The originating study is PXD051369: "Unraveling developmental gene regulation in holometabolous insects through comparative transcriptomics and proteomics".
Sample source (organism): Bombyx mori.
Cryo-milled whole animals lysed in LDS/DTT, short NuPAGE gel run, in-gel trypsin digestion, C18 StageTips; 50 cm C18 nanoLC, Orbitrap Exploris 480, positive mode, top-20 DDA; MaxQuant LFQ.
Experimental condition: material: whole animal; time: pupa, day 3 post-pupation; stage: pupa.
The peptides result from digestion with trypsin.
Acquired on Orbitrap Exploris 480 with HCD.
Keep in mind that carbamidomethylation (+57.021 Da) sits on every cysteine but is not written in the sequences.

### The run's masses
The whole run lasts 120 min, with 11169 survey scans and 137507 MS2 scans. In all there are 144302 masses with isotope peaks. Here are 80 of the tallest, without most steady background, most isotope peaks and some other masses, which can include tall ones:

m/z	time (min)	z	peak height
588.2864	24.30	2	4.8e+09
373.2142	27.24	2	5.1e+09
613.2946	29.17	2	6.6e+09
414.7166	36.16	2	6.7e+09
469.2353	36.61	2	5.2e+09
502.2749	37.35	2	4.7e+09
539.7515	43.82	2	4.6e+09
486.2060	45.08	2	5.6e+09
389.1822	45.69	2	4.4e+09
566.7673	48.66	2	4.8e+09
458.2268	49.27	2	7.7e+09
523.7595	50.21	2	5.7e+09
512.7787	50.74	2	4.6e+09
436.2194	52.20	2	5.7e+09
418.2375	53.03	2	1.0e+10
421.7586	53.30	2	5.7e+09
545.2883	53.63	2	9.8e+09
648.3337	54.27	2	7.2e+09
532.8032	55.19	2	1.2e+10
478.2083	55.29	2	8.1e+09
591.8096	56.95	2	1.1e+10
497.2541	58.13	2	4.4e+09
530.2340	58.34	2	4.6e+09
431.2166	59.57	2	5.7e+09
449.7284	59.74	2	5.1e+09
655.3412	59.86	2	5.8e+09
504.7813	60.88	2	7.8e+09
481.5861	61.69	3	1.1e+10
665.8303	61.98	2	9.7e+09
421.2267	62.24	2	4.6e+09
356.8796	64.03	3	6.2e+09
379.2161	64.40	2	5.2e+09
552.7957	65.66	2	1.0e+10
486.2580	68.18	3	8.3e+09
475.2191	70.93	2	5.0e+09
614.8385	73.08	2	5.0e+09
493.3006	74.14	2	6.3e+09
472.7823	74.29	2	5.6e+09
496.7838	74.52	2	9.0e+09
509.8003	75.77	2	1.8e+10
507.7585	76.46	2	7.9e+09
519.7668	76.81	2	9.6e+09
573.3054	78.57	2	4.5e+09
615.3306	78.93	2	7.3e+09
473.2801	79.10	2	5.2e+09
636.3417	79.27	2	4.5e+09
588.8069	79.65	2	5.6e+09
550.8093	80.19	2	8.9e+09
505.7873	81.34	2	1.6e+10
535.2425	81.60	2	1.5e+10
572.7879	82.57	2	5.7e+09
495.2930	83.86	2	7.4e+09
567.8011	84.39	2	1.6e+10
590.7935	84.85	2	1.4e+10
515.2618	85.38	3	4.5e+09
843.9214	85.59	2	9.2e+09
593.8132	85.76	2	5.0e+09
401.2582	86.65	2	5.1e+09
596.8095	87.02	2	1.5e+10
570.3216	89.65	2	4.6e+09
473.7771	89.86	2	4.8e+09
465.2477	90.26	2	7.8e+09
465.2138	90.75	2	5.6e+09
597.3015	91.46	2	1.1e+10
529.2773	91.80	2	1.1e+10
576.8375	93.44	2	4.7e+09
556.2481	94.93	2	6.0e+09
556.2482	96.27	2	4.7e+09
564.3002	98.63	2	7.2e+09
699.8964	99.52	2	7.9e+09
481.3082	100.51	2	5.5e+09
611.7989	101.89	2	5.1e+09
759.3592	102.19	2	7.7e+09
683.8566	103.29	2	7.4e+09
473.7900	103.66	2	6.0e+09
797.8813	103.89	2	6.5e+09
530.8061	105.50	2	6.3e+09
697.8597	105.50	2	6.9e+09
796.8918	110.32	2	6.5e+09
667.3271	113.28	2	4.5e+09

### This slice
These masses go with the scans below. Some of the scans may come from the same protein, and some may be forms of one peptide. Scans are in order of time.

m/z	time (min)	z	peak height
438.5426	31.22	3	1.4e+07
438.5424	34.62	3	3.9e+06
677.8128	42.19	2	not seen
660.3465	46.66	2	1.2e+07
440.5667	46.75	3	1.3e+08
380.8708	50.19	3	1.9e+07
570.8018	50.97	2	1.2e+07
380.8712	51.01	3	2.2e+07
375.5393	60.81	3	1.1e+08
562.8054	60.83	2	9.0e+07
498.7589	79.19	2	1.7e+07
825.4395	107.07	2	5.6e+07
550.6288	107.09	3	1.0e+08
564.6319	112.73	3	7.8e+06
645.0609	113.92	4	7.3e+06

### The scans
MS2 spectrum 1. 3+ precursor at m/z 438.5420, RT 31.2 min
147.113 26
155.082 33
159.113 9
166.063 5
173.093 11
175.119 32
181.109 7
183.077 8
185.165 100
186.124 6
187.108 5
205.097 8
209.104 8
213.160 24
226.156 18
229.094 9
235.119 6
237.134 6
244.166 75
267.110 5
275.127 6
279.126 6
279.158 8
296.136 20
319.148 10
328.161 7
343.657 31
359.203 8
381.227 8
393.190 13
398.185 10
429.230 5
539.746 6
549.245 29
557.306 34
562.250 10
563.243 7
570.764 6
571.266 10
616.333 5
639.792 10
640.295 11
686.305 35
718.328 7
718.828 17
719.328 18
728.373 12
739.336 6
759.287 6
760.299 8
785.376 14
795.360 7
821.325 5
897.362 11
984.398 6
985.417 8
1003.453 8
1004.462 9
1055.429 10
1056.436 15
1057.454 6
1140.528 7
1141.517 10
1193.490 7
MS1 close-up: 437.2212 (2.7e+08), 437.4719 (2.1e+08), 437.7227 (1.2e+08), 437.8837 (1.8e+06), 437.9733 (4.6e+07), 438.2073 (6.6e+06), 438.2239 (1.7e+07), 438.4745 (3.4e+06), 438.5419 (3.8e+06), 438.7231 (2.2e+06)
Fragment ions:
175.119  y1 +R
549.245  y4 +CVD
275.127  y4++
686.305  y5 +H
343.657  y5++
785.376  y6 +V
393.190  y6++
183.077  b2-H2O
173.093  a2
328.161  internal-NNV
First choice: EANNVVHCVDR with an M+1 precursor
Probability: 80%
Not ruled out: nothing close

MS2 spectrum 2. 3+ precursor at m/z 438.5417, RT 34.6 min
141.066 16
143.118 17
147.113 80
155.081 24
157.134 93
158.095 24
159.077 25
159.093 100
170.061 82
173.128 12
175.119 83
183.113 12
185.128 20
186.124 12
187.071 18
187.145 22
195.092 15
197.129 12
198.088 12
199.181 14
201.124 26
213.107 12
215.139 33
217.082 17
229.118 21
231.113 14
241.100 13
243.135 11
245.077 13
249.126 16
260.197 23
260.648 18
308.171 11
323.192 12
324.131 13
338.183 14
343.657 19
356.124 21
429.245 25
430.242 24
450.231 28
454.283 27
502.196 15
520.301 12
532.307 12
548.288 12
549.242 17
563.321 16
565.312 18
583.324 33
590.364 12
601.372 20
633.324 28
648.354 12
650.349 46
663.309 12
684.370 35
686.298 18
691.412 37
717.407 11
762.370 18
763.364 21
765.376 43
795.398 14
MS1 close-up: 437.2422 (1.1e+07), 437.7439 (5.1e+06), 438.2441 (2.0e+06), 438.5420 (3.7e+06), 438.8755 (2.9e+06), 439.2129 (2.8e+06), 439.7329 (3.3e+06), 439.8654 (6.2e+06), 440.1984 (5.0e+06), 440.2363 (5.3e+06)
Fragment ions:
175.119  y1 +R
549.242  y4 +CVD
686.298  y5 +H
343.657  y5++
158.095  y1-NH3
First choice: EANNVVHCVDR with an M+1 precursor
Probability: 30%
Not ruled out: nothing close

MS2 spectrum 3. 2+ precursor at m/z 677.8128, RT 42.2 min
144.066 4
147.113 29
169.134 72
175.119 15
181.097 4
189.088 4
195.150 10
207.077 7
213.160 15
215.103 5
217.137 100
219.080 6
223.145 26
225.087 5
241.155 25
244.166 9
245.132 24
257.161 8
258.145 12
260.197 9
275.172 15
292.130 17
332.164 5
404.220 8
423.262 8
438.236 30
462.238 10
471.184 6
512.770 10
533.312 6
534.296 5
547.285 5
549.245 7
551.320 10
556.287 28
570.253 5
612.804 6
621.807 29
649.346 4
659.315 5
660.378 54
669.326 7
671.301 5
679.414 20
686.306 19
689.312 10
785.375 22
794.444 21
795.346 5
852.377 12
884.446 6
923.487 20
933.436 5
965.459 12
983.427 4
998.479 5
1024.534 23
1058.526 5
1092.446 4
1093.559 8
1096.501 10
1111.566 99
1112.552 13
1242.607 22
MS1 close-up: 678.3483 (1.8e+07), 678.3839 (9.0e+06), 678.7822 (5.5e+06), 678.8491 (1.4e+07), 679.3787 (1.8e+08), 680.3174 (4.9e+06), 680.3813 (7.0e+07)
Fragment ions:
175.119  y1 +R
549.245  y4 +CVD
686.306  y5 +H
785.375  y6 +V
884.446  y7 +V
998.479  y8 +N
471.184  b4
570.253  b5 +V
669.326  b6 +V
225.087  b2-H2O
144.066  a1
215.103  a2
First choice: [Acetyl]-EANNVVHCVDR
Probability: 35%
Not ruled out: nothing close

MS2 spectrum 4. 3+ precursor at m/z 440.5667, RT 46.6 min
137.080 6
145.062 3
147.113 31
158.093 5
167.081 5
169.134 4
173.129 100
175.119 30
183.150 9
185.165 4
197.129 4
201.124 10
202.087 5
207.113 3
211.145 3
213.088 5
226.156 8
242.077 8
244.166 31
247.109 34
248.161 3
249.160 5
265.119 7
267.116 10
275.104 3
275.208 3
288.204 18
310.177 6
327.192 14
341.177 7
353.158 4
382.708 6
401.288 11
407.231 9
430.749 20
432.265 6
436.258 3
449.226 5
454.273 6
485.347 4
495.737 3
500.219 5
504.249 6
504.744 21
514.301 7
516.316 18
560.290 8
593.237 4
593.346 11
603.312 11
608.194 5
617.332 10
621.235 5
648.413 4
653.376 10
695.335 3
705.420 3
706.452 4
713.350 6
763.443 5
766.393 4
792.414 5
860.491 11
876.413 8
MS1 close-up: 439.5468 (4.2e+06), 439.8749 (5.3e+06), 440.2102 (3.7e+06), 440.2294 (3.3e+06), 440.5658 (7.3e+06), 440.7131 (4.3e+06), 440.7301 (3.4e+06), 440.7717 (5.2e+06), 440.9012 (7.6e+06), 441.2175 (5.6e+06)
Fragment ions:
147.113  y1 +K
244.166  y2 +P
407.231  y3 +Y
648.413  y5 +KI
763.443  y6 +D
860.491  y7 +P
430.749  y7++
560.290  y10++ +GSD
201.124  b2 +SL
226.156  y2-H2O
173.129  a2
617.332  internal-PDKIY
First choice: SLGSDPDKIYPK
Probability: 99%
Not ruled out: nothing close

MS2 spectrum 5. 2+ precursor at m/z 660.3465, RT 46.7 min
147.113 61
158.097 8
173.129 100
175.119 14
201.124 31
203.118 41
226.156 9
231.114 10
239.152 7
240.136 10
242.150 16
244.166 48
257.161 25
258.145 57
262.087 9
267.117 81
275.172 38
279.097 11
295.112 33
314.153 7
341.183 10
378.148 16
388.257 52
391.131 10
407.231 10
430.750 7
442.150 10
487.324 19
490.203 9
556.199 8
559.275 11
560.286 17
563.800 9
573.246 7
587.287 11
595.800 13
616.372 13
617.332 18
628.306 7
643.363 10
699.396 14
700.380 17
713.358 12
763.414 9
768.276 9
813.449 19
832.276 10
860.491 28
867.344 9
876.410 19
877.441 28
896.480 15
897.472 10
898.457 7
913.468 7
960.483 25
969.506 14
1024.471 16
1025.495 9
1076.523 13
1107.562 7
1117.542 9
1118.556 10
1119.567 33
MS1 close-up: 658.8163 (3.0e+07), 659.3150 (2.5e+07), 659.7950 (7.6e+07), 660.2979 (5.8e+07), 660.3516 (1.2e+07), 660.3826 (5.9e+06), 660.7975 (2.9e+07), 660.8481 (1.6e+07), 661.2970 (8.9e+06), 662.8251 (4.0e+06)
The same neutral mass as scan 4, in a different charge state and at about the same time. The peaks in common include that scan's b2, y1, y2, y3, y7, y7++ and y10++.
Fragment ions:
147.113  y1 +K
244.166  y2 +P
407.231  y3 +Y
860.491  y7
430.750  y7++
1119.567  y10 +GSD
560.286  y10++
201.124  b2 +SL
258.145  b3 +G
913.468  b9
1076.523  b10 +Y
587.287  b11++ +P
226.156  y2-H2O
240.136  b3-H2O
173.129  a2
341.183  internal-PDK
617.332  internal-PDKIY
First choice: SLGSDPDKIYPK
Probability: 99%
Not ruled out: nothing close

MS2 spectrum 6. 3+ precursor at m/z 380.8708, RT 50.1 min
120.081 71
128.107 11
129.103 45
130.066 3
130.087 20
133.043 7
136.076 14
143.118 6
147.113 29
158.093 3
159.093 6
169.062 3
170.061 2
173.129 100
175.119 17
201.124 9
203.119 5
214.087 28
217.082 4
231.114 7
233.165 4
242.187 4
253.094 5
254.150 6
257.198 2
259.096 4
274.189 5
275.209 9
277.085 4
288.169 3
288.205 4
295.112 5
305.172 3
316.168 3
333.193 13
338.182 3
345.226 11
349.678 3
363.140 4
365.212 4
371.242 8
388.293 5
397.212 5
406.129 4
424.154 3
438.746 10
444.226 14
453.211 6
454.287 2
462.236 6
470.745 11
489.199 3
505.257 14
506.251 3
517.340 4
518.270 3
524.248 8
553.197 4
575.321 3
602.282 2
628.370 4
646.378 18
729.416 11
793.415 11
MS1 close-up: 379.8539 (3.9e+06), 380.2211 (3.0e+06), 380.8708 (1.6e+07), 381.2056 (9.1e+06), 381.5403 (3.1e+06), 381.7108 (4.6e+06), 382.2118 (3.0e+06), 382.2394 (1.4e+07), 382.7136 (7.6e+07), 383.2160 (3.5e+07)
Fragment ions:
147.113  y1 +K
275.209  y2 +K
388.293  y3 +I
517.340  y4 +E
646.378  y5 +E
793.415  y6 +M[Oxidation]
397.212  y6++
470.745  y7++ +F
201.124  b2 +SL
129.103  y1-H2O
130.087  y1-NH3
257.198  y2-H2O
628.370  y5-H2O
729.416  y6-CH4SO
365.212  y6-CH4SO++
438.746  y7-CH4SO++
462.236  y7-NH3++
173.129  a2
242.187  internal-IK
259.096  internal-EE
277.085  internal-M[Oxidation]E
295.112  internal-FM[Oxidation]
406.129  internal-M[Oxidation]EE
424.154  internal-FM[Oxidation]E
553.197  internal-FM[Oxidation]EE
120.081  imm. F
First choice: SLFM[Oxidation]EEIKK
Probability: 99%
Not ruled out: nothing close
Probable co-eluting peptide: SLHDALCAVR [z=3] - y1 175.119, y2 274.189, b3 338.182, y3 345.226, b4 453.211, y4 505.257, b5 524.248

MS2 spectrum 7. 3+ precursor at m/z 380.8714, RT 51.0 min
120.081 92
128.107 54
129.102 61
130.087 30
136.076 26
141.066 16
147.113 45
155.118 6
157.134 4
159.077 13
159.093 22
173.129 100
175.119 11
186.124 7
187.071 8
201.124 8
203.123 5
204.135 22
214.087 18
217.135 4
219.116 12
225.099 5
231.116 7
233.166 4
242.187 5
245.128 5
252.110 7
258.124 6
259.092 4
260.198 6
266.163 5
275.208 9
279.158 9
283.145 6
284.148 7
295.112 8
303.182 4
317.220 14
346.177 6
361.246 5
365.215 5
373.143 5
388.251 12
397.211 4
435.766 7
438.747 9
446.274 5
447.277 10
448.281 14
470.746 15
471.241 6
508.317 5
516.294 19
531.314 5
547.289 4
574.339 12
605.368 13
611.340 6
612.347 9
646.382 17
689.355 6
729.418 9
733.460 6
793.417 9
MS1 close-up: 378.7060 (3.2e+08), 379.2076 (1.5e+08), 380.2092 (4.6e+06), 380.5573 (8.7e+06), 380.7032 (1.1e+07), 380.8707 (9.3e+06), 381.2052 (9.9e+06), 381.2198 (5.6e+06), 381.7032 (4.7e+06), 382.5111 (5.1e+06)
The same precursor as scan 6. The peaks in common include that scan's b2, y1, y2, y5, y6, y6++ and y7++.
Fragment ions:
147.113  y1 +K
275.208  y2 +K
646.382  y5 +EEI
793.417  y6 +M[Oxidation]
397.211  y6++
470.746  y7++ +F
201.124  b2 +SL
129.102  y1-H2O
130.087  y1-NH3
729.418  y6-CH4SO
365.215  y6-CH4SO++
438.747  y7-CH4SO++
173.129  a2
120.081  imm. F
First choice: SLFM[Oxidation]EEIKK
Probability: 98%
Not ruled out: nothing close

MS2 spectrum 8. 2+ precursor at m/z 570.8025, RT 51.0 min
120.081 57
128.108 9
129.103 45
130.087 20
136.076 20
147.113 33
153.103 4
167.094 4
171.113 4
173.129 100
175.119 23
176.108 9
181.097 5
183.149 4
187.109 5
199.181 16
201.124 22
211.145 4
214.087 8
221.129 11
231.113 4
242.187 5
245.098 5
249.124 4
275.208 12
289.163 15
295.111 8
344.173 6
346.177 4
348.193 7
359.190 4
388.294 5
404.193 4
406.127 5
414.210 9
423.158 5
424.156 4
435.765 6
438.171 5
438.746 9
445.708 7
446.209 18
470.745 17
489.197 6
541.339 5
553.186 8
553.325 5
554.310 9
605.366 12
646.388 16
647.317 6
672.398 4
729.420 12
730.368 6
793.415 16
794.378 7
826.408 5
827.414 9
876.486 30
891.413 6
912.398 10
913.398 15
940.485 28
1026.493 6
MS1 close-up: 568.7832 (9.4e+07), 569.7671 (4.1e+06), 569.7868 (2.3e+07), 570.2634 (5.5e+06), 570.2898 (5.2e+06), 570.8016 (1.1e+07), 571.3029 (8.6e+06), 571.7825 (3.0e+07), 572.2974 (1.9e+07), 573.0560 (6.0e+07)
Same neutral mass as scan 6, at another charge. Recurring here: that scan's b2, y1, y2, y3, y6 and y7++.
Fragment ions:
147.113  y1 +K
275.208  y2 +K
388.294  y3 +I
793.415  y6 +M[Oxidation]EE
940.485  y7 +F
470.745  y7++
201.124  b2 +SL
348.193  b3 +F
129.103  y1-H2O
130.087  y1-NH3
729.420  y6-CH4SO
876.486  y7-CH4SO
438.746  y7-CH4SO++
173.129  a2
242.187  internal-IK
295.111  internal-FM[Oxidation]
406.127  internal-M[Oxidation]EE
424.156  internal-FM[Oxidation]E
120.081  imm. F
First choice: SLFM[Oxidation]EEIKK
Probability: 99%
Not ruled out: nothing close

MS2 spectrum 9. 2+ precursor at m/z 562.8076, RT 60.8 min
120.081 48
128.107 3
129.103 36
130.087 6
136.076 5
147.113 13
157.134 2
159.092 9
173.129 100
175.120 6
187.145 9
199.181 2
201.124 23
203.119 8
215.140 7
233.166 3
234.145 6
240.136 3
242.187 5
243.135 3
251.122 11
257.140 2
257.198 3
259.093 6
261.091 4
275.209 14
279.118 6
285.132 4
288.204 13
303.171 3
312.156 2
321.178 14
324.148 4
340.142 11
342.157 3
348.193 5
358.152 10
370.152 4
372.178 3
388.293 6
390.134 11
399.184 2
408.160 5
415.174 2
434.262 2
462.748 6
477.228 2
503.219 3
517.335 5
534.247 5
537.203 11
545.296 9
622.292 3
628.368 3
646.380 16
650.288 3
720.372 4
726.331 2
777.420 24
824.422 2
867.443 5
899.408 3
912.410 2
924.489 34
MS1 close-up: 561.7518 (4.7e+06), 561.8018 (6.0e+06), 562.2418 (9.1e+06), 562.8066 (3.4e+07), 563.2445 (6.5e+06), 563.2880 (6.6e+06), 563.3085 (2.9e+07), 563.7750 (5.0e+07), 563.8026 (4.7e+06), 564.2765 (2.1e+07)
Against scan 8, the neutral mass is about 15.99 Da lighter. The peaks in common include that scan's b2, b3, y1, y2 and y3. Shifted by that mass, divided by the ion's charge: that scan's y6 to 777.420, y7 to 924.489, y7++ to 462.748.
Fragment ions:
147.113  y1 +K
275.209  y2 +K
388.293  y3 +I
517.335  y4 +E
646.380  y5 +E
777.420  y6 +M
924.489  y7 +F
462.748  y7++
201.124  b2 +SL
348.193  b3 +F
129.103  y1-H2O
130.087  y1-NH3
257.198  y2-H2O
628.368  y5-H2O
173.129  a2
215.140  internal-EI-CO
242.187  internal-IK
243.135  internal-EI
251.122  internal-FM-CO
259.093  internal-EE
261.091  internal-ME
279.118  internal-FM
372.178  internal-EEI
390.134  internal-MEE
408.160  internal-FME
503.219  internal-MEEI
537.203  internal-FMEE
120.081  imm. F
First choice: SLFMEEIKK
Probability: 99%
Not ruled out: nothing close

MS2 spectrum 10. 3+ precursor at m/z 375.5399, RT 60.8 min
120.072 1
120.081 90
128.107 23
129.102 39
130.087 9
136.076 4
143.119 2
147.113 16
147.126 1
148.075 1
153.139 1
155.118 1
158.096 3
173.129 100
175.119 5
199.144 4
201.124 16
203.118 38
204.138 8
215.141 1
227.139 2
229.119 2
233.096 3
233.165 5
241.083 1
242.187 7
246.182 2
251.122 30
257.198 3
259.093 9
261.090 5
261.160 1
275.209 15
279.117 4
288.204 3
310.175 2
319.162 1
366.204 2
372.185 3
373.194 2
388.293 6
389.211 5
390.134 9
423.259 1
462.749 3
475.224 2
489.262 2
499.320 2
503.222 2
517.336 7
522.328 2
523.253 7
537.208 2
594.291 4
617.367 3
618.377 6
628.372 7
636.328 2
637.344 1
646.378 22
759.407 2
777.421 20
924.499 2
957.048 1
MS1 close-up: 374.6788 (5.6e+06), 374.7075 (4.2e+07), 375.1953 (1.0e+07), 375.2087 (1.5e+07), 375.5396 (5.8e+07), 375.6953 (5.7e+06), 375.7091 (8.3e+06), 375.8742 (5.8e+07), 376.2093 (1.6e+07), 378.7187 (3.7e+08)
The same neutral mass as scan 9, in a different charge state and at about the same time. Shared peaks include scan 9's b2, y1, y2, y3, y4, y5, y6 and y7++.
Fragment ions:
147.113  y1 +K
275.209  y2 +K
388.293  y3 +I
517.336  y4 +E
646.378  y5 +E
777.421  y6 +M
389.211  y6++
462.749  y7++ +F
201.124  b2 +SL
129.102  y1-H2O
130.087  y1-NH3
257.198  y2-H2O
499.320  y4-H2O
628.372  y5-H2O
759.407  y6-H2O
173.129  a2
233.096  internal-ME-CO
233.165  internal-LF-CO
241.083  internal-EE-H2O
242.187  internal-IK
251.122  internal-FM-CO
259.093  internal-EE
261.090  internal-ME
261.160  internal-LF
279.117  internal-FM
390.134  internal-MEE
503.222  internal-MEEI
120.081  imm. F
First choice: SLFMEEIKK
Probability: 99%
Not ruled out: nothing close

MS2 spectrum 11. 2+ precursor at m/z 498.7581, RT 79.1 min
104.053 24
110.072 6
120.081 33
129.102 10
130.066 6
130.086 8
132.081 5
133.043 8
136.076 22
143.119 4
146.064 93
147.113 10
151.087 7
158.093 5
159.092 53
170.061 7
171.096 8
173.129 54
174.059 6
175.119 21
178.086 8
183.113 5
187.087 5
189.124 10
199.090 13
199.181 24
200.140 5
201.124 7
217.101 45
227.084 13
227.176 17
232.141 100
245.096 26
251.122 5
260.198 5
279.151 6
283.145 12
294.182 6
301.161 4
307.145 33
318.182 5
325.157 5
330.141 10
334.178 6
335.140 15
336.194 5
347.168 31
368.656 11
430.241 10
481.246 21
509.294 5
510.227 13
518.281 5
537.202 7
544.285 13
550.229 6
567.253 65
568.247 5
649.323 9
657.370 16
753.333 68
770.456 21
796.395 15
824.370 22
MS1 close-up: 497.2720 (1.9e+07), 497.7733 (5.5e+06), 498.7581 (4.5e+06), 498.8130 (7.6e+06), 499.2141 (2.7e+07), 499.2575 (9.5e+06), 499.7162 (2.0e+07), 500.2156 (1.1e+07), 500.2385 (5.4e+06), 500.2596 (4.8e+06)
Relative to scan 10, this peptide measures about 128.10 Da lighter. The peaks in common include scan 10's b2 and y1. Moved by the same mass: scan 10's y3 to 260.198 (y2 here), y5 to 518.281 (y4 here), y6 to 649.323 (y5 here).
Fragment ions:
147.113  y1 +K
260.198  y2 +I
518.281  y4 +EE
649.323  y5 +M
796.395  y6 +F
201.124  b2 +SL
129.102  y1-H2O
130.086  y1-NH3
183.113  b2-H2O
173.129  a2
104.053  imm. M
120.081  imm. F
First choice: SLFMEEIK
Probability: 80%
Not ruled out: nothing close

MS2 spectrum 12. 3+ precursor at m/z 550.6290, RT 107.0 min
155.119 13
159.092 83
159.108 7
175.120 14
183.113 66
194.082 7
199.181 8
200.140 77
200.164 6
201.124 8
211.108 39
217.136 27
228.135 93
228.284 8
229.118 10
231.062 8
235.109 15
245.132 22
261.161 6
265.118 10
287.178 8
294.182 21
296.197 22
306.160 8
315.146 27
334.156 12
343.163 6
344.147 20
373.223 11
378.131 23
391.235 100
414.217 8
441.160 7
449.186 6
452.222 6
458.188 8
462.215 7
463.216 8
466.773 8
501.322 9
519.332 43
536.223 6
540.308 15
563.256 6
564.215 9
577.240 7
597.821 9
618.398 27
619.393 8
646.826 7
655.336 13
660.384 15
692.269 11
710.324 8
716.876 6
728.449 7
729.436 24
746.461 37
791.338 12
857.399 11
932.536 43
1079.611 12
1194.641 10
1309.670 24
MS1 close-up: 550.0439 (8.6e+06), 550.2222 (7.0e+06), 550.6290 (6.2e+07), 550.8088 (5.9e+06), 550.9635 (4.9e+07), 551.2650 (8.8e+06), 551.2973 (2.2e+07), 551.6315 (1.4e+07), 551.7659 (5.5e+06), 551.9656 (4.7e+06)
Fragment ions:
294.182  y2 +FK
391.235  y3 +P
519.332  y4 +K
618.398  y5 +V
746.461  y6 +Q
932.536  y7 +W
466.773  y7++
1079.611  y8 +F
540.308  y8++
1194.641  y9 +D
597.821  y9++
1309.670  y10 +D
655.336  y10++
228.135  b2 +LN
373.223  y3-H2O
501.322  y4-H2O
729.436  y6-NH3
646.826  y10-NH3++
211.108  b2-NH3
200.140  a2
201.124  internal-ID-CO
217.136  internal-PF-CO
229.118  internal-ID
231.062  internal-DD
245.132  internal-PF
306.160  internal-FW-CO
315.146  internal-WQ
334.156  internal-FW
343.163  internal-NID
344.147  internal-IDD
378.131  internal-DDF
414.217  internal-WQV
449.186  internal-DFW
458.188  internal-NIDD
462.215  internal-FWQ
564.215  internal-DDFW
577.240  internal-DFWQ
159.092  imm. W
First choice: LNIDDFWQVKPFK
Probability: 99%
Not ruled out: nothing close

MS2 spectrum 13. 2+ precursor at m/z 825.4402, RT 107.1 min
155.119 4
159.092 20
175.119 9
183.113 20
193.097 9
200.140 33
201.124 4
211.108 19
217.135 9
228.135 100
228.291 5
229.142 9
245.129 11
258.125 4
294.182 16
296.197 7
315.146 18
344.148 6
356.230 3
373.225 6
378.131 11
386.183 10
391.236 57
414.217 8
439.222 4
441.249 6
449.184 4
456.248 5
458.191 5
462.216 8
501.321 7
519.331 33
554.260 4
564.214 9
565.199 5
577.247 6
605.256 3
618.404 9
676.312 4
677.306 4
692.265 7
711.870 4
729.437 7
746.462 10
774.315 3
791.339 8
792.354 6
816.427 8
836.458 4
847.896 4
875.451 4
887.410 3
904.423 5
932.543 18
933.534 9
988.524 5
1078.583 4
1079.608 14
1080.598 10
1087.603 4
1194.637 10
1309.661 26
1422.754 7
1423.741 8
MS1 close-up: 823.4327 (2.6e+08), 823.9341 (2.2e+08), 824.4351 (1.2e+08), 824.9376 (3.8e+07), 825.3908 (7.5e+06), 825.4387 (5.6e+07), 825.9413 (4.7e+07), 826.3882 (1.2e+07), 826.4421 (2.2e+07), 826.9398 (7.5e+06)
Same neutral mass as scan 12, at another charge and at about the same time. The peaks in common include that scan's y3, y4, y5, y6, y7, y8, y9 and y10.
Fragment ions:
294.182  y2 +FK
391.236  y3 +P
519.331  y4 +K
618.404  y5 +V
746.462  y6 +Q
932.543  y7 +W
1079.608  y8 +F
1194.637  y9 +D
1309.661  y10 +D
1422.754  y11 +I
228.135  b2 +LN
456.248  b4 +ID
904.423  b7 +DFW
373.225  y3-H2O
501.321  y4-H2O
729.437  y6-NH3
211.108  b2-NH3
439.222  b4-NH3
200.140  a2
217.135  internal-PF-CO
245.129  internal-PF
315.146  internal-WQ
344.148  internal-IDD
356.230  internal-QVK
378.131  internal-DDF
414.217  internal-WQV
449.184  internal-DFW
458.191  internal-NIDD
462.216  internal-FWQ
564.214  internal-DDFW
577.247  internal-DFWQ
159.092  imm. W
First choice: LNIDDFWQVKPFK
Probability: 99%
Not ruled out: nothing close

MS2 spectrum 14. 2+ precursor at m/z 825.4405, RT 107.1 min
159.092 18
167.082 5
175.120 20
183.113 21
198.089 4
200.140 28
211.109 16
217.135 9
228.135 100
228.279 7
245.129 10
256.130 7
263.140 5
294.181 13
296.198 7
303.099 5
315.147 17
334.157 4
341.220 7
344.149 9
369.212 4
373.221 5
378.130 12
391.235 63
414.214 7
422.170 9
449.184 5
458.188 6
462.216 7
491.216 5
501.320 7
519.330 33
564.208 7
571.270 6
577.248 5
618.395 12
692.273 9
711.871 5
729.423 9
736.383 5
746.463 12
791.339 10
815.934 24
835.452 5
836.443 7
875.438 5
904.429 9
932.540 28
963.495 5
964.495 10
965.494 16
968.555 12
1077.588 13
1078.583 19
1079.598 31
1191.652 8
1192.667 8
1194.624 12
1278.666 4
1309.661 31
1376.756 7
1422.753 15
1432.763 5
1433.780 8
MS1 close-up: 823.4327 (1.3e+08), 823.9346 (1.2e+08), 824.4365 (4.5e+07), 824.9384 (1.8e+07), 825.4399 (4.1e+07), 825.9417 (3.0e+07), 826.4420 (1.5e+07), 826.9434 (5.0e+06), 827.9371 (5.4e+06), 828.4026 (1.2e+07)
The same precursor as scan 13 and at about the same time. The peaks in common include scan 13's y4, y5, y6, y7, y8, y9, y10 and y11.
Fragment ions:
294.181  y2 +FK
391.235  y3 +P
519.330  y4 +K
618.395  y5 +V
746.463  y6 +Q
932.540  y7 +W
1079.598  y8 +F
1194.624  y9 +D
1309.661  y10 +D
1422.753  y11 +I
711.871  y11++
228.135  b2 +LN
341.220  b3 +I
571.270  b5 +DD
904.429  b7 +FW
501.320  y4-H2O
729.423  y6-NH3
211.109  b2-NH3
200.140  a2
217.135  internal-PF-CO
245.129  internal-PF
315.147  internal-WQ
334.157  internal-FW
344.149  internal-IDD
378.130  internal-DDF
414.214  internal-WQV
449.184  internal-DFW
458.188  internal-NIDD
462.216  internal-FWQ
491.216  internal-IDDF
564.208  internal-DDFW
159.092  imm. W
First choice: LNIDDFWQVKPFK
Probability: 99%
Not ruled out: nothing close

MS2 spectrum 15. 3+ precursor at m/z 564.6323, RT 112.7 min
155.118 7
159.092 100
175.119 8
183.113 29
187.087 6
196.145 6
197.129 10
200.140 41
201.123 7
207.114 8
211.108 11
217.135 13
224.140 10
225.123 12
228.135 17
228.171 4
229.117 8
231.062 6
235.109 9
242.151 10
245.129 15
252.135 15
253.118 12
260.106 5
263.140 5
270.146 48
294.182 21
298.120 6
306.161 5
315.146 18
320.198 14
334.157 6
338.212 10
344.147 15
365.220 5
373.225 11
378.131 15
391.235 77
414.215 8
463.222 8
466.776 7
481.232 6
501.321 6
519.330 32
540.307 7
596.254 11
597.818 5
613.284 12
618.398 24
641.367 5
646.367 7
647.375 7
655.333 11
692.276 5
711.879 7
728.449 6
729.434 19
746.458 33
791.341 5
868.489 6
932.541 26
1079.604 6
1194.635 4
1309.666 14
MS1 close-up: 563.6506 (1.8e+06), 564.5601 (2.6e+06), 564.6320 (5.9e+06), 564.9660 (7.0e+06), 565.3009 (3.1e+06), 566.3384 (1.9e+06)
Against scan 14, this peptide measures about 42.01 Da heavier. The peaks in common include that scan's y4, y5, y6, y7, y8, y9, y10 and y11++. Shifted by that mass: that scan's b2 to 270.146, b5 to 613.284.
Fragment ions:
294.182  y2 +FK
391.235  y3 +P
519.330  y4 +K
618.398  y5 +V
746.458  y6 +Q
932.541  y7 +W
466.776  y7++
1079.604  y8 +F
540.307  y8++
1194.635  y9 +D
597.818  y9++
1309.666  y10 +D
655.333  y10++
711.879  y11++ +I
270.146  b2 +[Acetyl]-LN
613.284  b5 +IDD
373.225  y3-H2O
501.321  y4-H2O
729.434  y6-NH3
252.135  b2-H2O
253.118  b2-NH3
365.220  b3-H2O
481.232  b4-NH3
596.254  b5-NH3
242.151  a2
200.140  internal-NI-CO
201.123  internal-ID-CO
217.135  internal-PF-CO
228.135  internal-NI
228.171  internal-VK
229.117  internal-ID
231.062  internal-DD
245.129  internal-PF
306.161  internal-FW-CO
315.146  internal-WQ
334.157  internal-FW
344.147  internal-IDD
378.131  internal-DDF
414.215  internal-WQV
159.092  imm. W
First choice: [Acetyl]-LNIDDFWQVKPFK
Probability: 50%
Not ruled out: nothing close

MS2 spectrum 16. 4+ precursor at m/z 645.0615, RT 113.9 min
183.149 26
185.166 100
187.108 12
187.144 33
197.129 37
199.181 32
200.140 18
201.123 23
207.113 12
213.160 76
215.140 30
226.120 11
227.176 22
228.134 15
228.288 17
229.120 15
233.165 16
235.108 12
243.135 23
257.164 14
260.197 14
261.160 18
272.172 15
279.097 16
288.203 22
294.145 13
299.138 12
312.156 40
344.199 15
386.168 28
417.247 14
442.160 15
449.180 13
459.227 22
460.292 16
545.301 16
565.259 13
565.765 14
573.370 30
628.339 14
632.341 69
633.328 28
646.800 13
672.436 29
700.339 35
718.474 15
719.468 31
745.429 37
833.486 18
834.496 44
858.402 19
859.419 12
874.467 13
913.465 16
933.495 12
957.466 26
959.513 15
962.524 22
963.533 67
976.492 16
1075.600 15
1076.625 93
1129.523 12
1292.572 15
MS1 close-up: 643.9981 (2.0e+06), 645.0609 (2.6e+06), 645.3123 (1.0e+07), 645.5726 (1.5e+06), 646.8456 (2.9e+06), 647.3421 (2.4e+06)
Fragment ions:
288.203  y2 +IR
417.247  y3 +E
545.301  y4 +Q
632.341  y5 +S
745.429  y6 +L
959.513  y8 +DV
1129.523  b9
565.259  b9++
1292.572  b10 +Y
646.800  b10++
226.120  b2-H2O
565.765  b9++ isotope
First choice: DKHYDELIDYYYDVLSQEIR
Probability: 90%
Not ruled out: nothing close

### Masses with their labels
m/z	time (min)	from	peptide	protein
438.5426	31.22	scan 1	EANNVVHCVDR with an M+1 precursor (uncertain)	CHK kinase-like domain-containing protein (A0A8R2DNN7), if the peptide is right
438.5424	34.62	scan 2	EANNVVHCVDR with an M+1 precursor (only a guess)	CHK kinase-like domain-containing protein (A0A8R2DNN7), if the peptide is right
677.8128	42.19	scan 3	[Acetyl]-EANNVVHCVDR (only a guess)	CHK kinase-like domain-containing protein (A0A8R2DNN7), if the peptide is right
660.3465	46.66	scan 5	SLGSDPDKIYPK	CHK kinase-like domain-containing protein (A0A8R2DNN7)
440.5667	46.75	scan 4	SLGSDPDKIYPK	CHK kinase-like domain-containing protein (A0A8R2DNN7)
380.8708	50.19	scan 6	SLFM[Oxidation]EEIKK	CHK kinase-like domain-containing protein (A0A8R2DNN7)
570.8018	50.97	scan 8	SLFM[Oxidation]EEIKK	CHK kinase-like domain-containing protein (A0A8R2DNN7)
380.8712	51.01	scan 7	SLFM[Oxidation]EEIKK	CHK kinase-like domain-containing protein (A0A8R2DNN7)
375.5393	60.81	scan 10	SLFMEEIKK	CHK kinase-like domain-containing protein (A0A8R2DNN7)
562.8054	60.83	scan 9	SLFMEEIKK	CHK kinase-like domain-containing protein (A0A8R2DNN7)
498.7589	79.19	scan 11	SLFMEEIK (uncertain)	CHK kinase-like domain-containing protein (A0A8R2DNN7), if the peptide is right
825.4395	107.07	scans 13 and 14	LNIDDFWQVKPFK	CHK kinase-like domain-containing protein (A0A8R2DNN7)
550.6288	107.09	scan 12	LNIDDFWQVKPFK	CHK kinase-like domain-containing protein (A0A8R2DNN7)
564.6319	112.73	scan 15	[Acetyl]-LNIDDFWQVKPFK (uncertain)	CHK kinase-like domain-containing protein (A0A8R2DNN7), if the peptide is right
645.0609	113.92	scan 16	DKHYDELIDYYYDVLSQEIR	CHK kinase-like domain-containing protein (A0A8R2DNN7)

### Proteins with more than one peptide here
- Scans 4, 5, 6, 7, 8, 9, 10, 12, 13, 14 and 16: 4 peptides of CHK kinase-like domain-containing protein (101744771, A0A8R2DNN7). These scans cover residues 322-362 and 396-408 of its 429 residues. Scans 1, 2, 3, 11 and 15 may belong here too.